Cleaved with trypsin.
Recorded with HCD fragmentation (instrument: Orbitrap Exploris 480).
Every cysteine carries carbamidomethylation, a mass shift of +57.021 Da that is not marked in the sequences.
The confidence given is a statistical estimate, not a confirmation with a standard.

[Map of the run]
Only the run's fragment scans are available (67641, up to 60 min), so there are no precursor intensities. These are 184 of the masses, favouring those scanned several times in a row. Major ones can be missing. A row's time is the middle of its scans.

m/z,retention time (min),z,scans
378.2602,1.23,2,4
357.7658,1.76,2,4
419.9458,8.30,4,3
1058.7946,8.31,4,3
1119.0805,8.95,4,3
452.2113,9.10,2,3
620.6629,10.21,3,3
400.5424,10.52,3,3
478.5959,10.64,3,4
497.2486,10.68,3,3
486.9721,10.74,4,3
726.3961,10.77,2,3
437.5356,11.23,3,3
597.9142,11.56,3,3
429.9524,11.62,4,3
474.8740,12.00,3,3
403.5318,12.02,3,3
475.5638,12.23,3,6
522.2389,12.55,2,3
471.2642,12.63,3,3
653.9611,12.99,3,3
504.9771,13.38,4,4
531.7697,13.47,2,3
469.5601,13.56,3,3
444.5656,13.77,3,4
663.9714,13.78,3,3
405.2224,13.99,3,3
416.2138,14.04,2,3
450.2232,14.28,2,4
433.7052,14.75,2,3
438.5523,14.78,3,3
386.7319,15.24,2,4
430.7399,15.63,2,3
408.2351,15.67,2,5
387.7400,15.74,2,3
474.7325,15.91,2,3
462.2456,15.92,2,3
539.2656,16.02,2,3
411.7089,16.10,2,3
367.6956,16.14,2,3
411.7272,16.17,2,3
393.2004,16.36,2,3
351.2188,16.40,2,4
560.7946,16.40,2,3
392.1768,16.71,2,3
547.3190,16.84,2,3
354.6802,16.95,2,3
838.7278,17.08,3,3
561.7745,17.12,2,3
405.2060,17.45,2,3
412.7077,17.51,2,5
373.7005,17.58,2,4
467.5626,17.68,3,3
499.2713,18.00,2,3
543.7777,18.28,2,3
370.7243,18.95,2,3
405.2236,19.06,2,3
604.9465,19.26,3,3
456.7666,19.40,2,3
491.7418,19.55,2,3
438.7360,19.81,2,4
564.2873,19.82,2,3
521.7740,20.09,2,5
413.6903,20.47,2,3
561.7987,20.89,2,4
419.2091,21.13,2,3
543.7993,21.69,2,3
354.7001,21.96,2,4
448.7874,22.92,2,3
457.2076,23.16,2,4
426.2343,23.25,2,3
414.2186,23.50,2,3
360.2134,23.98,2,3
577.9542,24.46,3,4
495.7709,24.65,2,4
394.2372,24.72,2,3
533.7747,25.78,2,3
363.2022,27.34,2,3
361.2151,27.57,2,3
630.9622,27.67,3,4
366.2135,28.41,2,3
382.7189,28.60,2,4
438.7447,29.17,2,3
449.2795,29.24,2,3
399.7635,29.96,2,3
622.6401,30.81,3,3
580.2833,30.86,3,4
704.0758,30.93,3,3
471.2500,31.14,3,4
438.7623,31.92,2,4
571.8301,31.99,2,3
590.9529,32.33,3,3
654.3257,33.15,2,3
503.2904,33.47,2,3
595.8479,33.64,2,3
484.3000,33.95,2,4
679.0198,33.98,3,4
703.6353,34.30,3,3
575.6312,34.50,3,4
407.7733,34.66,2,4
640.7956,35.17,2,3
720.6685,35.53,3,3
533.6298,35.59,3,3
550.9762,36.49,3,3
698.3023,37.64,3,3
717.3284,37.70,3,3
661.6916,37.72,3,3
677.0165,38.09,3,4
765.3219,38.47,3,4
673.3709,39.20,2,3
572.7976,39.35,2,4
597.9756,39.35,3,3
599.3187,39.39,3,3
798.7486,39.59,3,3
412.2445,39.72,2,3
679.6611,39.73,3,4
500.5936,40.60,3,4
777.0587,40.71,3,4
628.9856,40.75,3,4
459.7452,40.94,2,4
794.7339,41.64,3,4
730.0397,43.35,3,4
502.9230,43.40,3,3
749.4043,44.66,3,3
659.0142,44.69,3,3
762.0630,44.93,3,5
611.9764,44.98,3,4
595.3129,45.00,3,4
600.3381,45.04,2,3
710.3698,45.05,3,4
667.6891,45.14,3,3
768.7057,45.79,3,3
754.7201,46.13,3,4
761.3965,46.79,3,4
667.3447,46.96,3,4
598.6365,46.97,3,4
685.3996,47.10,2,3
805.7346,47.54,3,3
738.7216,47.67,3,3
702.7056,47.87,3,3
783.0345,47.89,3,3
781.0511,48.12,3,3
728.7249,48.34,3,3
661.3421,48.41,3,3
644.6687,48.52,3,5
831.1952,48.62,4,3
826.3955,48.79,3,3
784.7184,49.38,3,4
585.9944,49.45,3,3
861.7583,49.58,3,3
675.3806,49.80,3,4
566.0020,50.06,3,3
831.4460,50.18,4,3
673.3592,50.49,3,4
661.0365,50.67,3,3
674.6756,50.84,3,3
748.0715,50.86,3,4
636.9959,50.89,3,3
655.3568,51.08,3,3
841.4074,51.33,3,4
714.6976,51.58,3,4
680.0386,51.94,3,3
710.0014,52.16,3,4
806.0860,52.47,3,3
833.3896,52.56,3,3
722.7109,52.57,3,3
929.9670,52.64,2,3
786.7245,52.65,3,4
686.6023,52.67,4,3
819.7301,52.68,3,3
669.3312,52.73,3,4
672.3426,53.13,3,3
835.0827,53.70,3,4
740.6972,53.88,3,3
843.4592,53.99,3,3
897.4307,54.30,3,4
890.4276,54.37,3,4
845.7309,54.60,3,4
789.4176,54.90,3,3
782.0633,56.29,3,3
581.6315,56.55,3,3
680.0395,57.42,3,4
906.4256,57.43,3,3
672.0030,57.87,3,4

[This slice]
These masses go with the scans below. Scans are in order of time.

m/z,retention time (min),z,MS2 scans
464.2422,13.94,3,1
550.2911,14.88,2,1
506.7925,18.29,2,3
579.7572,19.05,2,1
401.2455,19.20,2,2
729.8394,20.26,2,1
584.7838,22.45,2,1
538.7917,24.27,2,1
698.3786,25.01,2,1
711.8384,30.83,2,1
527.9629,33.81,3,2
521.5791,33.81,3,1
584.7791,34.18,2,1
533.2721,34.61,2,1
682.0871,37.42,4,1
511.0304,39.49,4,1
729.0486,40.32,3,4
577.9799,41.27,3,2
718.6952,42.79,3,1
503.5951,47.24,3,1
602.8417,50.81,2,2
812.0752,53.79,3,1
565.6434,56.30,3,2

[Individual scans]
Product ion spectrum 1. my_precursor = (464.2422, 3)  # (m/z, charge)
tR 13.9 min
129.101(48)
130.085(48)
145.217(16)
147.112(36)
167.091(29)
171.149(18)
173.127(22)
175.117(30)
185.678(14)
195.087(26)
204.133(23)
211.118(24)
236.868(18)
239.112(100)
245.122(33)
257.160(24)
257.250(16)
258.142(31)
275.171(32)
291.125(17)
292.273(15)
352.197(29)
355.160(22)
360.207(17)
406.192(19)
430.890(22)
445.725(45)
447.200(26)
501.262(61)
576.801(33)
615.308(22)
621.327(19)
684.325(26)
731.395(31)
Suggested sequence: THLSLSHNPEQK
Est. probability: 0.85
Ion assignments:
147.112,y(1)
275.171,y(2)
501.262,y(4)
615.308,y(5)
576.801,y(10)++
239.112,b(2)
352.197,b(3)
445.725,b(8)++
129.101,y(1)-H2O
130.085,y(1)-NH3
257.160,y(2)-H2O
258.142,y(2)-NH3
621.327,b(6)-H2O
211.118,a(2)
355.160,internal PEQ

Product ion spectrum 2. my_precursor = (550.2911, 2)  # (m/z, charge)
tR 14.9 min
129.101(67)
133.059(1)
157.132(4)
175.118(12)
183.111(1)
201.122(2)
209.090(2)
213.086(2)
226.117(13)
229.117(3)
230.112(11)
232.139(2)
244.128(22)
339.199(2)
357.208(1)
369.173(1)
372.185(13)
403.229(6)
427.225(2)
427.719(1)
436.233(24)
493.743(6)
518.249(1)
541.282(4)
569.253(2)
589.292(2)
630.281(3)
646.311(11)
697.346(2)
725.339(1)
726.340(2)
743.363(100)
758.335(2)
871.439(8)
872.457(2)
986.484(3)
Suggested sequence: IDKPGADLDR
Est. probability: 0.99
Ion assignments:
175.118,y(1)
403.229,y(3)
518.249,y(4)
589.292,y(5)
646.311,y(6)
743.363,y(7)
372.185,y(7)++
436.233,y(8)++
986.484,y(9)
493.743,y(9)++
229.117,b(2)
357.208,b(3)
697.346,b(7)
726.340,y(7)-NH3
427.225,y(8)-H2O++
427.719,y(8)-NH3++
339.199,b(3)-H2O
201.122,a(2)
541.282,precursor-H2O++
226.117,internal PGA
244.128,internal DK
569.253,internal PGADLD

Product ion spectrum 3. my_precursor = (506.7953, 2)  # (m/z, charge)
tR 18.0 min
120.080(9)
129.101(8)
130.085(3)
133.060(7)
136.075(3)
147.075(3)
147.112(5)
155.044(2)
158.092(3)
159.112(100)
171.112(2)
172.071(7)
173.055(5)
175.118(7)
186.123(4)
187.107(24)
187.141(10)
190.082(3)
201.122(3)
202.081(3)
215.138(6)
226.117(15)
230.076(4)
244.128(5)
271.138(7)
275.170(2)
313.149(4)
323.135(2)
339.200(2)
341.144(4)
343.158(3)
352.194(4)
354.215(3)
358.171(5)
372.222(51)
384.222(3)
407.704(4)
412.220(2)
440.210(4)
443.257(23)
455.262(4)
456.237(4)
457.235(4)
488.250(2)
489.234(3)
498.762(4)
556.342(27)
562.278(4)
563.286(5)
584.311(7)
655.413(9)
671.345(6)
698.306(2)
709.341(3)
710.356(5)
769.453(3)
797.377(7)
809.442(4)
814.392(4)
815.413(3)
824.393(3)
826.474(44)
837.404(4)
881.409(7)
Suggested sequence: SVGNVIAPQK
Est. probability: 0.99
Ion assignments:
147.112,y(1)
275.170,y(2)
372.222,y(3)
443.257,y(4)
556.342,y(5)
655.413,y(6)
769.453,y(7)
826.474,y(8)
187.107,b(2)
244.128,b(3)
358.171,b(4)
457.235,b(5)
129.101,y(1)-H2O
130.085,y(1)-NH3
354.215,y(3)-H2O
809.442,y(8)-NH3
226.117,b(3)-H2O
341.144,b(4)-NH3
440.210,b(5)-NH3
159.112,a(2)
172.071,internal GN
271.138,internal VGN
384.222,internal GNVI

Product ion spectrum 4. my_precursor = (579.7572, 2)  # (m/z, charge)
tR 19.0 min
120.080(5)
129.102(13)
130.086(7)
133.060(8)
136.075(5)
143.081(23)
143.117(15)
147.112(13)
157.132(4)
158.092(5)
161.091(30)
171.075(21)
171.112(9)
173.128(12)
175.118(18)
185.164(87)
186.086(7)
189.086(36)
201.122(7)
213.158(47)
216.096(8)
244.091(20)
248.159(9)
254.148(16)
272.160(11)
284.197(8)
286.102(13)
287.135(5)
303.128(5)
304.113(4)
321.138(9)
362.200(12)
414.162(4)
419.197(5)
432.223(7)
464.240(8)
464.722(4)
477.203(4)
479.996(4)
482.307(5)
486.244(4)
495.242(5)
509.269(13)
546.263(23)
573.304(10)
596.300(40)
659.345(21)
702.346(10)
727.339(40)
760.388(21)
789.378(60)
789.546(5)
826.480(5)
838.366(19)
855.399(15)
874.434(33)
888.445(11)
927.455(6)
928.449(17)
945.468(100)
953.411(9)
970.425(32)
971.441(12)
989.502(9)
Suggested sequence: STDQMSFNTK
Est. probability: 0.99
Ion assignments:
147.112,y(1)
248.159,y(2)
362.200,y(3)
509.269,y(4)
596.300,y(5)
727.339,y(6)
855.399,y(7)
970.425,y(8)
189.086,b(2)
304.113,b(3)
129.102,y(1)-H2O
130.086,y(1)-NH3
838.366,y(7)-NH3
419.197,y(7)-H2O++
477.203,y(8)-NH3++
171.075,b(2)-H2O
286.102,b(3)-H2O
414.162,b(4)-H2O
161.091,a(2)
120.080,imm. F

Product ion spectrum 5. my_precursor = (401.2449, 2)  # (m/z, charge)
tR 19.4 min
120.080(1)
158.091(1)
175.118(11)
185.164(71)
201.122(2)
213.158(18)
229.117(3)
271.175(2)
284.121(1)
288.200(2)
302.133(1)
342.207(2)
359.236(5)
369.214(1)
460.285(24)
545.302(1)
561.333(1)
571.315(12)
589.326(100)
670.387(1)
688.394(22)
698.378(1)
Suggested sequence: LVETALR
Est. probability: 0.99
Ion assignments:
175.118,y(1)
288.200,y(2)
359.236,y(3)
460.285,y(4)
589.326,y(5)
688.394,y(6)
213.158,b(2)
158.091,y(1)-NH3
271.175,y(2)-NH3
342.207,y(3)-NH3
571.315,y(5)-H2O
670.387,y(6)-H2O
185.164,a(2)
201.122,internal VE-CO
229.117,internal VE
284.121,internal ETA-H2O
302.133,internal ETA

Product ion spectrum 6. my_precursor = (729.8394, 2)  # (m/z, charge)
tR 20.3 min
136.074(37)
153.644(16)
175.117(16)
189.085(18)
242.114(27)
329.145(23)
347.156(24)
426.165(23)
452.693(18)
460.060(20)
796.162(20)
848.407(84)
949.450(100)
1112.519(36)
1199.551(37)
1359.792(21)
Suggested sequence: not identified

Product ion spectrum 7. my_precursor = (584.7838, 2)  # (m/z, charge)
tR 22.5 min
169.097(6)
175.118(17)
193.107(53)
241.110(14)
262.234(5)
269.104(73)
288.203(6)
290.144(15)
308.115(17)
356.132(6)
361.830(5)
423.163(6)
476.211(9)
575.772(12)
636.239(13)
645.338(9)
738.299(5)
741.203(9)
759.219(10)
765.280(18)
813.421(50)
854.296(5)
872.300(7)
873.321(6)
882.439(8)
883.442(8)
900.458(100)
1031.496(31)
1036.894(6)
Suggested sequence: HMSPAPMELR
Est. probability: 0.99
Ion assignments:
175.118,y(1)
288.203,y(2)
645.338,y(5)
813.421,y(7)
900.458,y(8)
1031.496,y(9)
269.104,b(2)
356.132,b(3)
882.439,y(8)-H2O
883.442,y(8)-NH3
241.110,a(2)
575.772,precursor-H2O++
169.097,internal PA
Likely interfering peptide: ECCHGDLLECADDR, 3+, precursor 583.89. Ions: y(2) 290.144, y(4) 476.211, y(5) 636.239, b(6) 759.219, y(6) 765.280, b(7) 872.300

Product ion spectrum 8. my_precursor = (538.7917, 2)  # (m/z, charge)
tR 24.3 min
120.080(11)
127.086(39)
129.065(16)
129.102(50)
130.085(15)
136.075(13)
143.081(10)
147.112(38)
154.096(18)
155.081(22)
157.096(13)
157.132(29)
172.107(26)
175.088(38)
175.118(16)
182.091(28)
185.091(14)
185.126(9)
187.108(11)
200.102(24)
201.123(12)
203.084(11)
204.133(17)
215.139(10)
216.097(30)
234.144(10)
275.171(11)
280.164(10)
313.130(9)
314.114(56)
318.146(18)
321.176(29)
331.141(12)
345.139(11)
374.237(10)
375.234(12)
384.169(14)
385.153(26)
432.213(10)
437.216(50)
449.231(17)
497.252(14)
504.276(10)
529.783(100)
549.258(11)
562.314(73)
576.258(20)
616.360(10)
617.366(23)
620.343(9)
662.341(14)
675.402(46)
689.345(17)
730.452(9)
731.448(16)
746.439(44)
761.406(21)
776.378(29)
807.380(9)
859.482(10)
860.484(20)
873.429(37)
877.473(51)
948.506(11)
Suggested sequence: QAMAILQSSK
Est. probability: 0.99
Ion assignments:
147.112,y(1)
234.144,y(2)
321.176,y(3)
449.231,y(4)
562.314,y(5)
675.402,y(6)
746.439,y(7)
877.473,y(8)
948.506,y(9)
200.102,b(2)
331.141,b(3)
129.102,y(1)-H2O
130.085,y(1)-NH3
432.213,y(4)-NH3
182.091,b(2)-H2O
313.130,b(3)-H2O
314.114,b(3)-NH3
384.169,b(4)-H2O
385.153,b(4)-NH3
497.252,b(5)-H2O
172.107,a(2)
529.783,precursor-H2O++
157.132,internal AI-CO
175.088,internal AM-CO
185.126,internal AI
203.084,internal AM
216.097,internal QS

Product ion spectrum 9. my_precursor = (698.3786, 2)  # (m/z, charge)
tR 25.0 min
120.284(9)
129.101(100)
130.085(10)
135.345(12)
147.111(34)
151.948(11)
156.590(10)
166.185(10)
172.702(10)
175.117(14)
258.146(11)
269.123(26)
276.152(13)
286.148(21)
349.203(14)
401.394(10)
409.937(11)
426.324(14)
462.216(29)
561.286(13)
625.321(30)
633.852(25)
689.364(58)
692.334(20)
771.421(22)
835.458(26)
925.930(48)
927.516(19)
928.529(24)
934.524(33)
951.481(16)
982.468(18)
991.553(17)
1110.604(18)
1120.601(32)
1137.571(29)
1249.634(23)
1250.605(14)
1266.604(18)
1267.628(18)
Suggested sequence: ERPLEPLVGEEK
Est. probability: 0.99
Ion assignments:
147.111,y(1)
276.152,y(2)
462.216,y(4)
561.286,y(5)
771.421,y(7)
1110.604,y(10)
633.852,y(11)++
286.148,b(2)
625.321,b(5)
835.458,b(7)
934.524,b(8)
991.553,b(9)
1120.601,b(10)
1249.634,b(11)
129.101,y(1)-H2O
130.085,y(1)-NH3
258.146,y(2)-H2O
269.123,b(2)-NH3
689.364,precursor-H2O++

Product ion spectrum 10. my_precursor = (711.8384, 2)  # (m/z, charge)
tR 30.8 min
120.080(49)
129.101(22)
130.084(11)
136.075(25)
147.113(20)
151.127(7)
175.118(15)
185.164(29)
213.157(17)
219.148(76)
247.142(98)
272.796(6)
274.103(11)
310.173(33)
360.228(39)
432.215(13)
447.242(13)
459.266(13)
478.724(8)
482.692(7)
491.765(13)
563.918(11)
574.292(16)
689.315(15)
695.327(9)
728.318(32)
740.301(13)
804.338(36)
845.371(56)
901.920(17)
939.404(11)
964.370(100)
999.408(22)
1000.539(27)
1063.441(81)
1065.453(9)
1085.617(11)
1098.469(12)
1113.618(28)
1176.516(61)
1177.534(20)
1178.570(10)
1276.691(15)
Suggested sequence: FVIVCDDDVNAR
Est. probability: 0.99
Ion assignments:
175.118,y(1)
459.266,y(4)
574.292,y(5)
689.315,y(6)
804.338,y(7)
964.370,y(8)
482.692,y(8)++
1063.441,y(9)
1176.516,y(10)
247.142,b(2)
360.228,b(3)
1177.534,b(10)
219.148,a(2)
185.164,internal VI-CO
213.157,internal VI
120.080,imm. F

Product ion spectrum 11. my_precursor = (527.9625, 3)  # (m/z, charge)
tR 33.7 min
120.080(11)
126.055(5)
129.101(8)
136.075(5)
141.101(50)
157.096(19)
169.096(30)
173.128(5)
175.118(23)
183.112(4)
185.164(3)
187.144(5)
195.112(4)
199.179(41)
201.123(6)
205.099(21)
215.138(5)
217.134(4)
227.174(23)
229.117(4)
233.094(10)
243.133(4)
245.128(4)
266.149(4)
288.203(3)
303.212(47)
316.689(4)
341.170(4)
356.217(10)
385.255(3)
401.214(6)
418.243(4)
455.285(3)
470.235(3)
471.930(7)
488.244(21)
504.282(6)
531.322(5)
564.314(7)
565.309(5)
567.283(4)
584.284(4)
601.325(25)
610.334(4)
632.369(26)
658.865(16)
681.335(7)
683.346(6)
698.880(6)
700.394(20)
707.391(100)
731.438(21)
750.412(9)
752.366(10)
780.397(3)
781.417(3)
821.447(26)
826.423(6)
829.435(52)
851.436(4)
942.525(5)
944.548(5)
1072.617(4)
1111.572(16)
Suggested sequence: APPPFQNVVTLDKR
Est. probability: 0.99
Ion assignments:
175.118,y(1)
303.212,y(2)
531.322,y(4)
632.369,y(5)
316.689,y(5)++
731.438,y(6)
944.548,y(8)
610.334,y(10)++
658.865,y(11)++
707.391,y(12)++
471.930,y(12)+++
504.282,y(13)+++
169.096,b(2)
266.149,b(3)
752.366,b(7)
851.436,b(8)
401.214,y(3)-NH3
698.880,y(12)-NH3++
141.101,a(2)
173.128,internal VT-CO
183.112,internal VT-H2O
187.144,internal TL-CO
195.112,internal PP
201.123,internal VT
215.138,internal TL
217.134,internal PF-CO
229.117,internal LD
245.128,internal PF
470.235,internal PPFQ
681.335,internal PPPFQN
683.346,internal PPFQNV
120.080,imm. F

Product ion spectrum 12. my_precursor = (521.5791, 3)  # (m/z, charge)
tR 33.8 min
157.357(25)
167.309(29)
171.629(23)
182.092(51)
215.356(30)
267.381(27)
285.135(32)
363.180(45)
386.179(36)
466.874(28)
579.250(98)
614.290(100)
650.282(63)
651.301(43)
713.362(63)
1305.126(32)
Suggested sequence: FHTLDIDAASEMRG
Est. probability: 0.90
Ion assignments:
363.180,y(3)
182.092,y(3)++
579.250,y(5)
650.282,y(6)
285.135,b(2)
386.179,b(3)
614.290,b(5)

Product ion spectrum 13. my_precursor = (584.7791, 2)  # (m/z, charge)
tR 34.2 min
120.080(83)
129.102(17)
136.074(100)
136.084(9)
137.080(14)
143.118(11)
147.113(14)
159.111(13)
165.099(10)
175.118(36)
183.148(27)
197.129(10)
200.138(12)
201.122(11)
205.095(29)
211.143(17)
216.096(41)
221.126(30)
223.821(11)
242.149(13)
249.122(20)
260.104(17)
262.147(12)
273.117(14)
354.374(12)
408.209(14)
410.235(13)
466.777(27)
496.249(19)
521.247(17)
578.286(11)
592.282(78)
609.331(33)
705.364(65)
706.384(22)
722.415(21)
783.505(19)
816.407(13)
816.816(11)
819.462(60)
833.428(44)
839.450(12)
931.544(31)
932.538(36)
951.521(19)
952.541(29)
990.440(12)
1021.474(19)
Suggested sequence: FGMQLAQMSR
Est. probability: 0.90
Ion assignments:
175.118,y(1)
262.147,y(2)
521.247,y(4)
592.282,y(5)
705.364,y(6)
833.428,y(7)
1021.474,y(9)
205.095,b(2)
816.407,y(7)-NH3
408.209,y(7)-H2O++
120.080,imm. F

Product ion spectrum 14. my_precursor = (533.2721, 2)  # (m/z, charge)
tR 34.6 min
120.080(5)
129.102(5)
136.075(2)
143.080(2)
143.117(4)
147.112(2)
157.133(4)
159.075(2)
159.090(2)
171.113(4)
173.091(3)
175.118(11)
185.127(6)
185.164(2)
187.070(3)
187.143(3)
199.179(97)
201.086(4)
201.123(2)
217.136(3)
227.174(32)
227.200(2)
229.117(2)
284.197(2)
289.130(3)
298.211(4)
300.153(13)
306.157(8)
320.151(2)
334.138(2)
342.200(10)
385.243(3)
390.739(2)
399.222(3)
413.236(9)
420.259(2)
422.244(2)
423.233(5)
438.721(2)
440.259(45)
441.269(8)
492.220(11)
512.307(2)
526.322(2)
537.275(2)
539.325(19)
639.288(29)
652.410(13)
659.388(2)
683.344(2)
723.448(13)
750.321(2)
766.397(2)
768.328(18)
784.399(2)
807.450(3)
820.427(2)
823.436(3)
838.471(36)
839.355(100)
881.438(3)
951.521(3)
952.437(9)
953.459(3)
Suggested sequence: LIAEFGEMR
Est. probability: 0.99
Ion assignments:
175.118,y(1)
306.157,y(2)
492.220,y(4)
639.288,y(5)
320.151,y(5)++
768.328,y(6)
227.174,b(2)
298.211,b(3)
289.130,y(2)-NH3
750.321,y(6)-H2O
199.179,a(2)
157.133,internal IA-CO
159.075,internal GE-CO
173.091,internal AE-CO
185.127,internal IA
187.070,internal GE
201.086,internal AE
334.138,internal EFG
120.080,imm. F

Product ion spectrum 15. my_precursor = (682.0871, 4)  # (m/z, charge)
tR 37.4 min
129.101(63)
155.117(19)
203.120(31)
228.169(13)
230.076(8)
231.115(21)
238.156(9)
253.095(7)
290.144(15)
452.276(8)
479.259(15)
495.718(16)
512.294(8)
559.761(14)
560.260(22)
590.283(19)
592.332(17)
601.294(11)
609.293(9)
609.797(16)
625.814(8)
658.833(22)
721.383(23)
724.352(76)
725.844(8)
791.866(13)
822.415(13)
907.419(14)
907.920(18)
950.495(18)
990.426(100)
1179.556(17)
Suggested sequence: IDHLLETGANDVMVVKPCAGSLDDR
Est. probability: 0.90
Ion assignments:
290.144,y(2)
990.426,y(9)
495.718,y(9)++
559.761,y(10)++
609.293,y(11)++
658.833,y(12)++
724.352,y(13)++
479.259,b(4)
721.383,b(6)
950.495,b(9)
1179.556,b(11)
590.283,b(11)++
203.120,internal VM-CO
228.169,internal VK
230.076,internal ND
231.115,internal VM

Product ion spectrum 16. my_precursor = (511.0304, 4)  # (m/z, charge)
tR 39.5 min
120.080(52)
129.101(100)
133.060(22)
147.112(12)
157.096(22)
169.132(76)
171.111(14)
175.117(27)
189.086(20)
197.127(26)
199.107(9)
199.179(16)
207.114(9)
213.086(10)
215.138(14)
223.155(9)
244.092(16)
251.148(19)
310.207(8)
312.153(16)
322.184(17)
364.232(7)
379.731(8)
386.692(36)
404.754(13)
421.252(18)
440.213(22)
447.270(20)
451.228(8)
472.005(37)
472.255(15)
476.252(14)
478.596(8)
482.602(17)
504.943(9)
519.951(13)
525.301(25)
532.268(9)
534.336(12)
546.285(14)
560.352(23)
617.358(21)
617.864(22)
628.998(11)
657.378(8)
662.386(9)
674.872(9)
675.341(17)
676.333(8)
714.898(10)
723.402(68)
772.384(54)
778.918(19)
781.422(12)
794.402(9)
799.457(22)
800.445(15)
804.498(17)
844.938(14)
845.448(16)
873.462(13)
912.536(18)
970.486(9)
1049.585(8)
Suggested sequence: GVPVDQPDALHLHQLVFR
Est. probability: 0.99
Ion assignments:
175.117,y(1)
322.184,y(2)
421.252,y(3)
534.336,y(4)
662.386,y(5)
799.457,y(6)
912.536,y(7)
1049.585,y(8)
525.301,y(8)++
617.358,y(10)++
674.872,y(11)++
723.402,y(12)++
482.602,y(12)+++
844.938,y(14)++
628.998,y(16)+++
472.005,y(16)++++
157.096,b(2)
778.918,y(13)-NH3++
675.341,b(7)-H2O
676.333,b(7)-NH3
129.101,a(2)
169.132,internal VP-CO
197.127,internal VP
213.086,internal PD
223.155,internal LH-CO
244.092,internal DQ
251.148,internal LH
312.153,internal PVD
364.232,internal LHL
440.213,internal PVDQ
120.080,imm. F
472.255,y(16)++++ iso1
617.864,y(10)++ iso1

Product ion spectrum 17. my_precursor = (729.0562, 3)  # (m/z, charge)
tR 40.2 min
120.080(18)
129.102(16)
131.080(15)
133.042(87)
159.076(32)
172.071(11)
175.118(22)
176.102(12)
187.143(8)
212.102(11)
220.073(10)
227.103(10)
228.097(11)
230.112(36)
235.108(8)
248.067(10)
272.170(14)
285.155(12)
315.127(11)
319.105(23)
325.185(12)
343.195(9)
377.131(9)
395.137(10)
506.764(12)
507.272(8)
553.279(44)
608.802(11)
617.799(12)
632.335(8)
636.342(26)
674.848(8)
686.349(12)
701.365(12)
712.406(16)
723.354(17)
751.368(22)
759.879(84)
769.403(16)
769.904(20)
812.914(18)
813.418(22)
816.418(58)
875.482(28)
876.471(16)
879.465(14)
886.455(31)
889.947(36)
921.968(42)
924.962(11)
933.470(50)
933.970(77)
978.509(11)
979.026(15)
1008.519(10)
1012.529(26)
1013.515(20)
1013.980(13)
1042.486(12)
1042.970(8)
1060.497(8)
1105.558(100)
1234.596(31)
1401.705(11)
Suggested sequence: GATLAFSHGFAIHYNQVVPR
Est. probability: 0.90
Ion assignments:
175.118,y(1)
272.170,y(2)
712.406,y(6)
1012.529,y(8)
506.764,y(8)++
769.403,y(13)++
812.914,y(14)++
886.455,y(15)++
921.968,y(16)++
978.509,y(17)++
230.112,b(3)
343.195,b(4)
212.102,b(3)-H2O
325.185,b(4)-H2O
120.080,imm. F
769.904,y(13)++ iso1
813.418,y(14)++ iso1

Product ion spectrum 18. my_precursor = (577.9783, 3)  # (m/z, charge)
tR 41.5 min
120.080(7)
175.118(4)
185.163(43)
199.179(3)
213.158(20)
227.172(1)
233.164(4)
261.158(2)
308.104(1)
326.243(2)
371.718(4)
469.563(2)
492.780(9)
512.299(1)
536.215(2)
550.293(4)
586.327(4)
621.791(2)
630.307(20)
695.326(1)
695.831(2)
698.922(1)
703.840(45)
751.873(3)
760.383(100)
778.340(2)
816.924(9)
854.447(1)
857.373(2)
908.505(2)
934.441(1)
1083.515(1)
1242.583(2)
Suggested sequence: VILFCDIERPLSNR
Est. probability: 0.99
Ion assignments:
175.118,y(1)
586.327,y(5)
371.718,y(6)++
492.780,y(8)++
550.293,y(9)++
630.307,y(10)++
703.840,y(11)++
469.563,y(11)+++
760.383,y(12)++
816.924,y(13)++
213.158,b(2)
326.243,b(3)
854.447,y(7)-NH3
1242.583,y(10)-NH3
621.791,y(10)-NH3++
695.326,y(11)-NH3++
751.873,y(12)-NH3++
185.163,a(2)
199.179,internal IL-CO
227.172,internal IL
233.164,internal LF-CO
261.158,internal LF
308.104,internal FC
536.215,internal LFCD
120.080,imm. F
695.831,y(11)-NH3++ iso1

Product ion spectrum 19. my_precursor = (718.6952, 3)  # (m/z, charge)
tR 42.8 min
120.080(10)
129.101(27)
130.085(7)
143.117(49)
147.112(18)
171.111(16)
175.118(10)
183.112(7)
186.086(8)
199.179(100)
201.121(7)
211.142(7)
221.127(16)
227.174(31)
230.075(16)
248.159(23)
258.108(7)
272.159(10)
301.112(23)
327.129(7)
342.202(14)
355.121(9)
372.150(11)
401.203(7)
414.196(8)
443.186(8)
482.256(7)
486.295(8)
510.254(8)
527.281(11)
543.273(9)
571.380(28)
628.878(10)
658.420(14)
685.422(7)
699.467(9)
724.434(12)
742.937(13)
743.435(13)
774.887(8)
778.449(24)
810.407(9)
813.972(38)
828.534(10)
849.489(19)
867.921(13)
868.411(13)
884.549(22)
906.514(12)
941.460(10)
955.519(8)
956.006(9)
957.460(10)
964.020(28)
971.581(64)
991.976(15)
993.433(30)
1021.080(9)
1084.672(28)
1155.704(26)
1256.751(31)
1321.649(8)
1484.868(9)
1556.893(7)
Suggested sequence: GITFDAGGISLKPAATMDEMK picked at isotope +1
Est. probability: 0.90
Ion assignments:
147.112,y(1)
327.129,y(5)++
993.433,y(9)
1321.649,y(12)
774.887,y(15)++
810.407,y(16)++
867.921,y(17)++
941.460,y(18)++
991.976,y(19)++
171.111,b(2)
272.159,b(3)
129.101,y(1)-H2O
130.085,y(1)-NH3
143.117,a(2)
120.080,imm. F

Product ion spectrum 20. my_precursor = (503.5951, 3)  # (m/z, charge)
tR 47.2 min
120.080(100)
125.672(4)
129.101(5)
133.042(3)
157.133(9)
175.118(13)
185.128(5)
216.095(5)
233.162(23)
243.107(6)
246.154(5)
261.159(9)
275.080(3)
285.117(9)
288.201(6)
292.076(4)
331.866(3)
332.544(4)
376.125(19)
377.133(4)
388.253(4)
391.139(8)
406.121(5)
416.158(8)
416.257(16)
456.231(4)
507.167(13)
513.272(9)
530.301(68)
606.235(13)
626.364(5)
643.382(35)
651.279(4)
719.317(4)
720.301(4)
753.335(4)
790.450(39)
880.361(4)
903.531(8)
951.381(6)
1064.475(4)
Suggested sequence: TNCMVIFINQIR
Est. probability: 0.99
Ion assignments:
175.118,y(1)
288.201,y(2)
416.257,y(3)
530.301,y(4)
643.382,y(5)
790.450,y(6)
903.531,y(7)
216.095,b(2)
376.125,b(3)
507.167,b(4)
606.235,b(5)
719.317,b(6)
513.272,y(4)-NH3
626.364,y(5)-NH3
233.162,internal IF-CO
243.107,internal NQ
261.159,internal IF
275.080,internal NC
292.076,internal CM
406.121,internal NCM
120.080,imm. F
133.042,imm. C(cam)

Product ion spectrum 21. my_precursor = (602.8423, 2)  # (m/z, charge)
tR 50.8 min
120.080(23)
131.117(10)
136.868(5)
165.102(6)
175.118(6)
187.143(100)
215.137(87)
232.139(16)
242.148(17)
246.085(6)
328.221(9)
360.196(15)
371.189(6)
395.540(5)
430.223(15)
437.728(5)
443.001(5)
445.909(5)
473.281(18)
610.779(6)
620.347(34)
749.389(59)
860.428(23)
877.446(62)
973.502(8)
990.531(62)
Suggested sequence: TLLQEFLQGR
Est. probability: 0.90
Ion assignments:
175.118,y(1)
232.139,y(2)
360.196,y(3)
473.281,y(4)
620.347,y(5)
749.389,y(6)
877.446,y(7)
990.531,y(8)
215.137,b(2)
328.221,b(3)
860.428,y(7)-NH3
430.223,y(7)-H2O++
973.502,y(8)-NH3
187.143,a(2)
242.148,internal LQ
371.189,internal LQE
120.080,imm. F

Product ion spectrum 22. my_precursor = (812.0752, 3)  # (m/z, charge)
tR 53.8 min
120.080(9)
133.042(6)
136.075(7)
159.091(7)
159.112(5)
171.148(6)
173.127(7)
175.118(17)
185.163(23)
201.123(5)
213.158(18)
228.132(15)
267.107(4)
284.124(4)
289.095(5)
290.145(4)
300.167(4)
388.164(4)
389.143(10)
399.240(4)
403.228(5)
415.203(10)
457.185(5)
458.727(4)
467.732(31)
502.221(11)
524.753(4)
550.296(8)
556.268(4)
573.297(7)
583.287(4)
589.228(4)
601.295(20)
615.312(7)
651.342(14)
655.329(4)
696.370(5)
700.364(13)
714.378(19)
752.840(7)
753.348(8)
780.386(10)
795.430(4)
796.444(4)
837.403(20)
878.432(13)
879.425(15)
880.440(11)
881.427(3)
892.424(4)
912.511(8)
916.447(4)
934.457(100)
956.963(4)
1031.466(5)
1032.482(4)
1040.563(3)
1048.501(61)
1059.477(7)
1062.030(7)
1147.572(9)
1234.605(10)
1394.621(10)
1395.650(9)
Suggested sequence: VLSDWLVVQCSVNPGETFLDR
Est. probability: 0.99
Ion assignments:
175.118,y(1)
290.145,y(2)
403.228,y(3)
550.296,y(4)
651.342,y(5)
780.386,y(6)
837.403,y(7)
934.457,y(8)
467.732,y(8)++
1048.501,y(9)
524.753,y(9)++
1147.572,y(10)
1234.605,y(11)
1394.621,y(12)
213.158,b(2)
601.295,b(5)
714.378,b(6)
912.511,b(8)
1040.563,b(9)
916.447,y(8)-H2O
458.727,y(8)-H2O++
1031.466,y(9)-NH3
752.840,y(13)-H2O++
583.287,b(5)-H2O
696.370,b(6)-H2O
795.430,b(7)-H2O
185.163,a(2)
573.297,a(5)
173.127,internal LS-CO
201.123,internal LS
228.132,internal VQ
284.124,internal PGE
289.095,internal QC
300.167,internal WL
388.164,internal VQC
389.143,internal SDW
399.240,internal WLV
120.080,imm. F
133.042,imm. C(cam)
159.091,imm. W
753.348,y(13)-H2O++ iso1

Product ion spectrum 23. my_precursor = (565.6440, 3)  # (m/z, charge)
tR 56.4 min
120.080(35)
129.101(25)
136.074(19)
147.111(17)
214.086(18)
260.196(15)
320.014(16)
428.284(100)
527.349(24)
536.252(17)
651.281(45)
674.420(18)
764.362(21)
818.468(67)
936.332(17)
Suggested sequence: FM(+15.99)LQDLLGSFVPALK
Est. probability: 0.99
Ion assignments:
147.111,y(1)
260.196,y(2)
428.284,y(4)
527.349,y(5)
674.420,y(6)
818.468,y(8)
536.252,b(4)
651.281,b(5)
764.362,b(6)
129.101,y(1)-H2O
120.080,imm. F

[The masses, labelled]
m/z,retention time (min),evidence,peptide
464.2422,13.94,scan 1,THLSLSHNPEQK
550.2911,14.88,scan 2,IDKPGADLDR
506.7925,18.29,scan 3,SVGNVIAPQK
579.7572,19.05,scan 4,STDQMSFNTK
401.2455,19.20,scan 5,LVETALR
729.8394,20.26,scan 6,unlabelled
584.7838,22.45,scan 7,HMSPAPMELR
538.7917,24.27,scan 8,QAMAILQSSK
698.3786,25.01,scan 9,ERPLEPLVGEEK
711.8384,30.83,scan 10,FVIVCDDDVNAR
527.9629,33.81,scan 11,APPPFQNVVTLDKR
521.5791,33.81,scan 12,FHTLDIDAASEMRG
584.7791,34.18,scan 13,FGMQLAQMSR
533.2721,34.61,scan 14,LIAEFGEMR
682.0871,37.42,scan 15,IDHLLETGANDVMVVKPCAGSLDDR
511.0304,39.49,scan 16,GVPVDQPDALHLHQLVFR
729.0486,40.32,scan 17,GATLAFSHGFAIHYNQVVPR
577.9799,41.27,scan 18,VILFCDIERPLSNR
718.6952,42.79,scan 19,GITFDAGGISLKPAATMDEMK picked at isotope +1
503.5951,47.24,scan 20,TNCMVIFINQIR
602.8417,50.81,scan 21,TLLQEFLQGR
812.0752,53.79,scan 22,VLSDWLVVQCSVNPGETFLDR
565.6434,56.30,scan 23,FM(+15.99)LQDLLGSFVPALK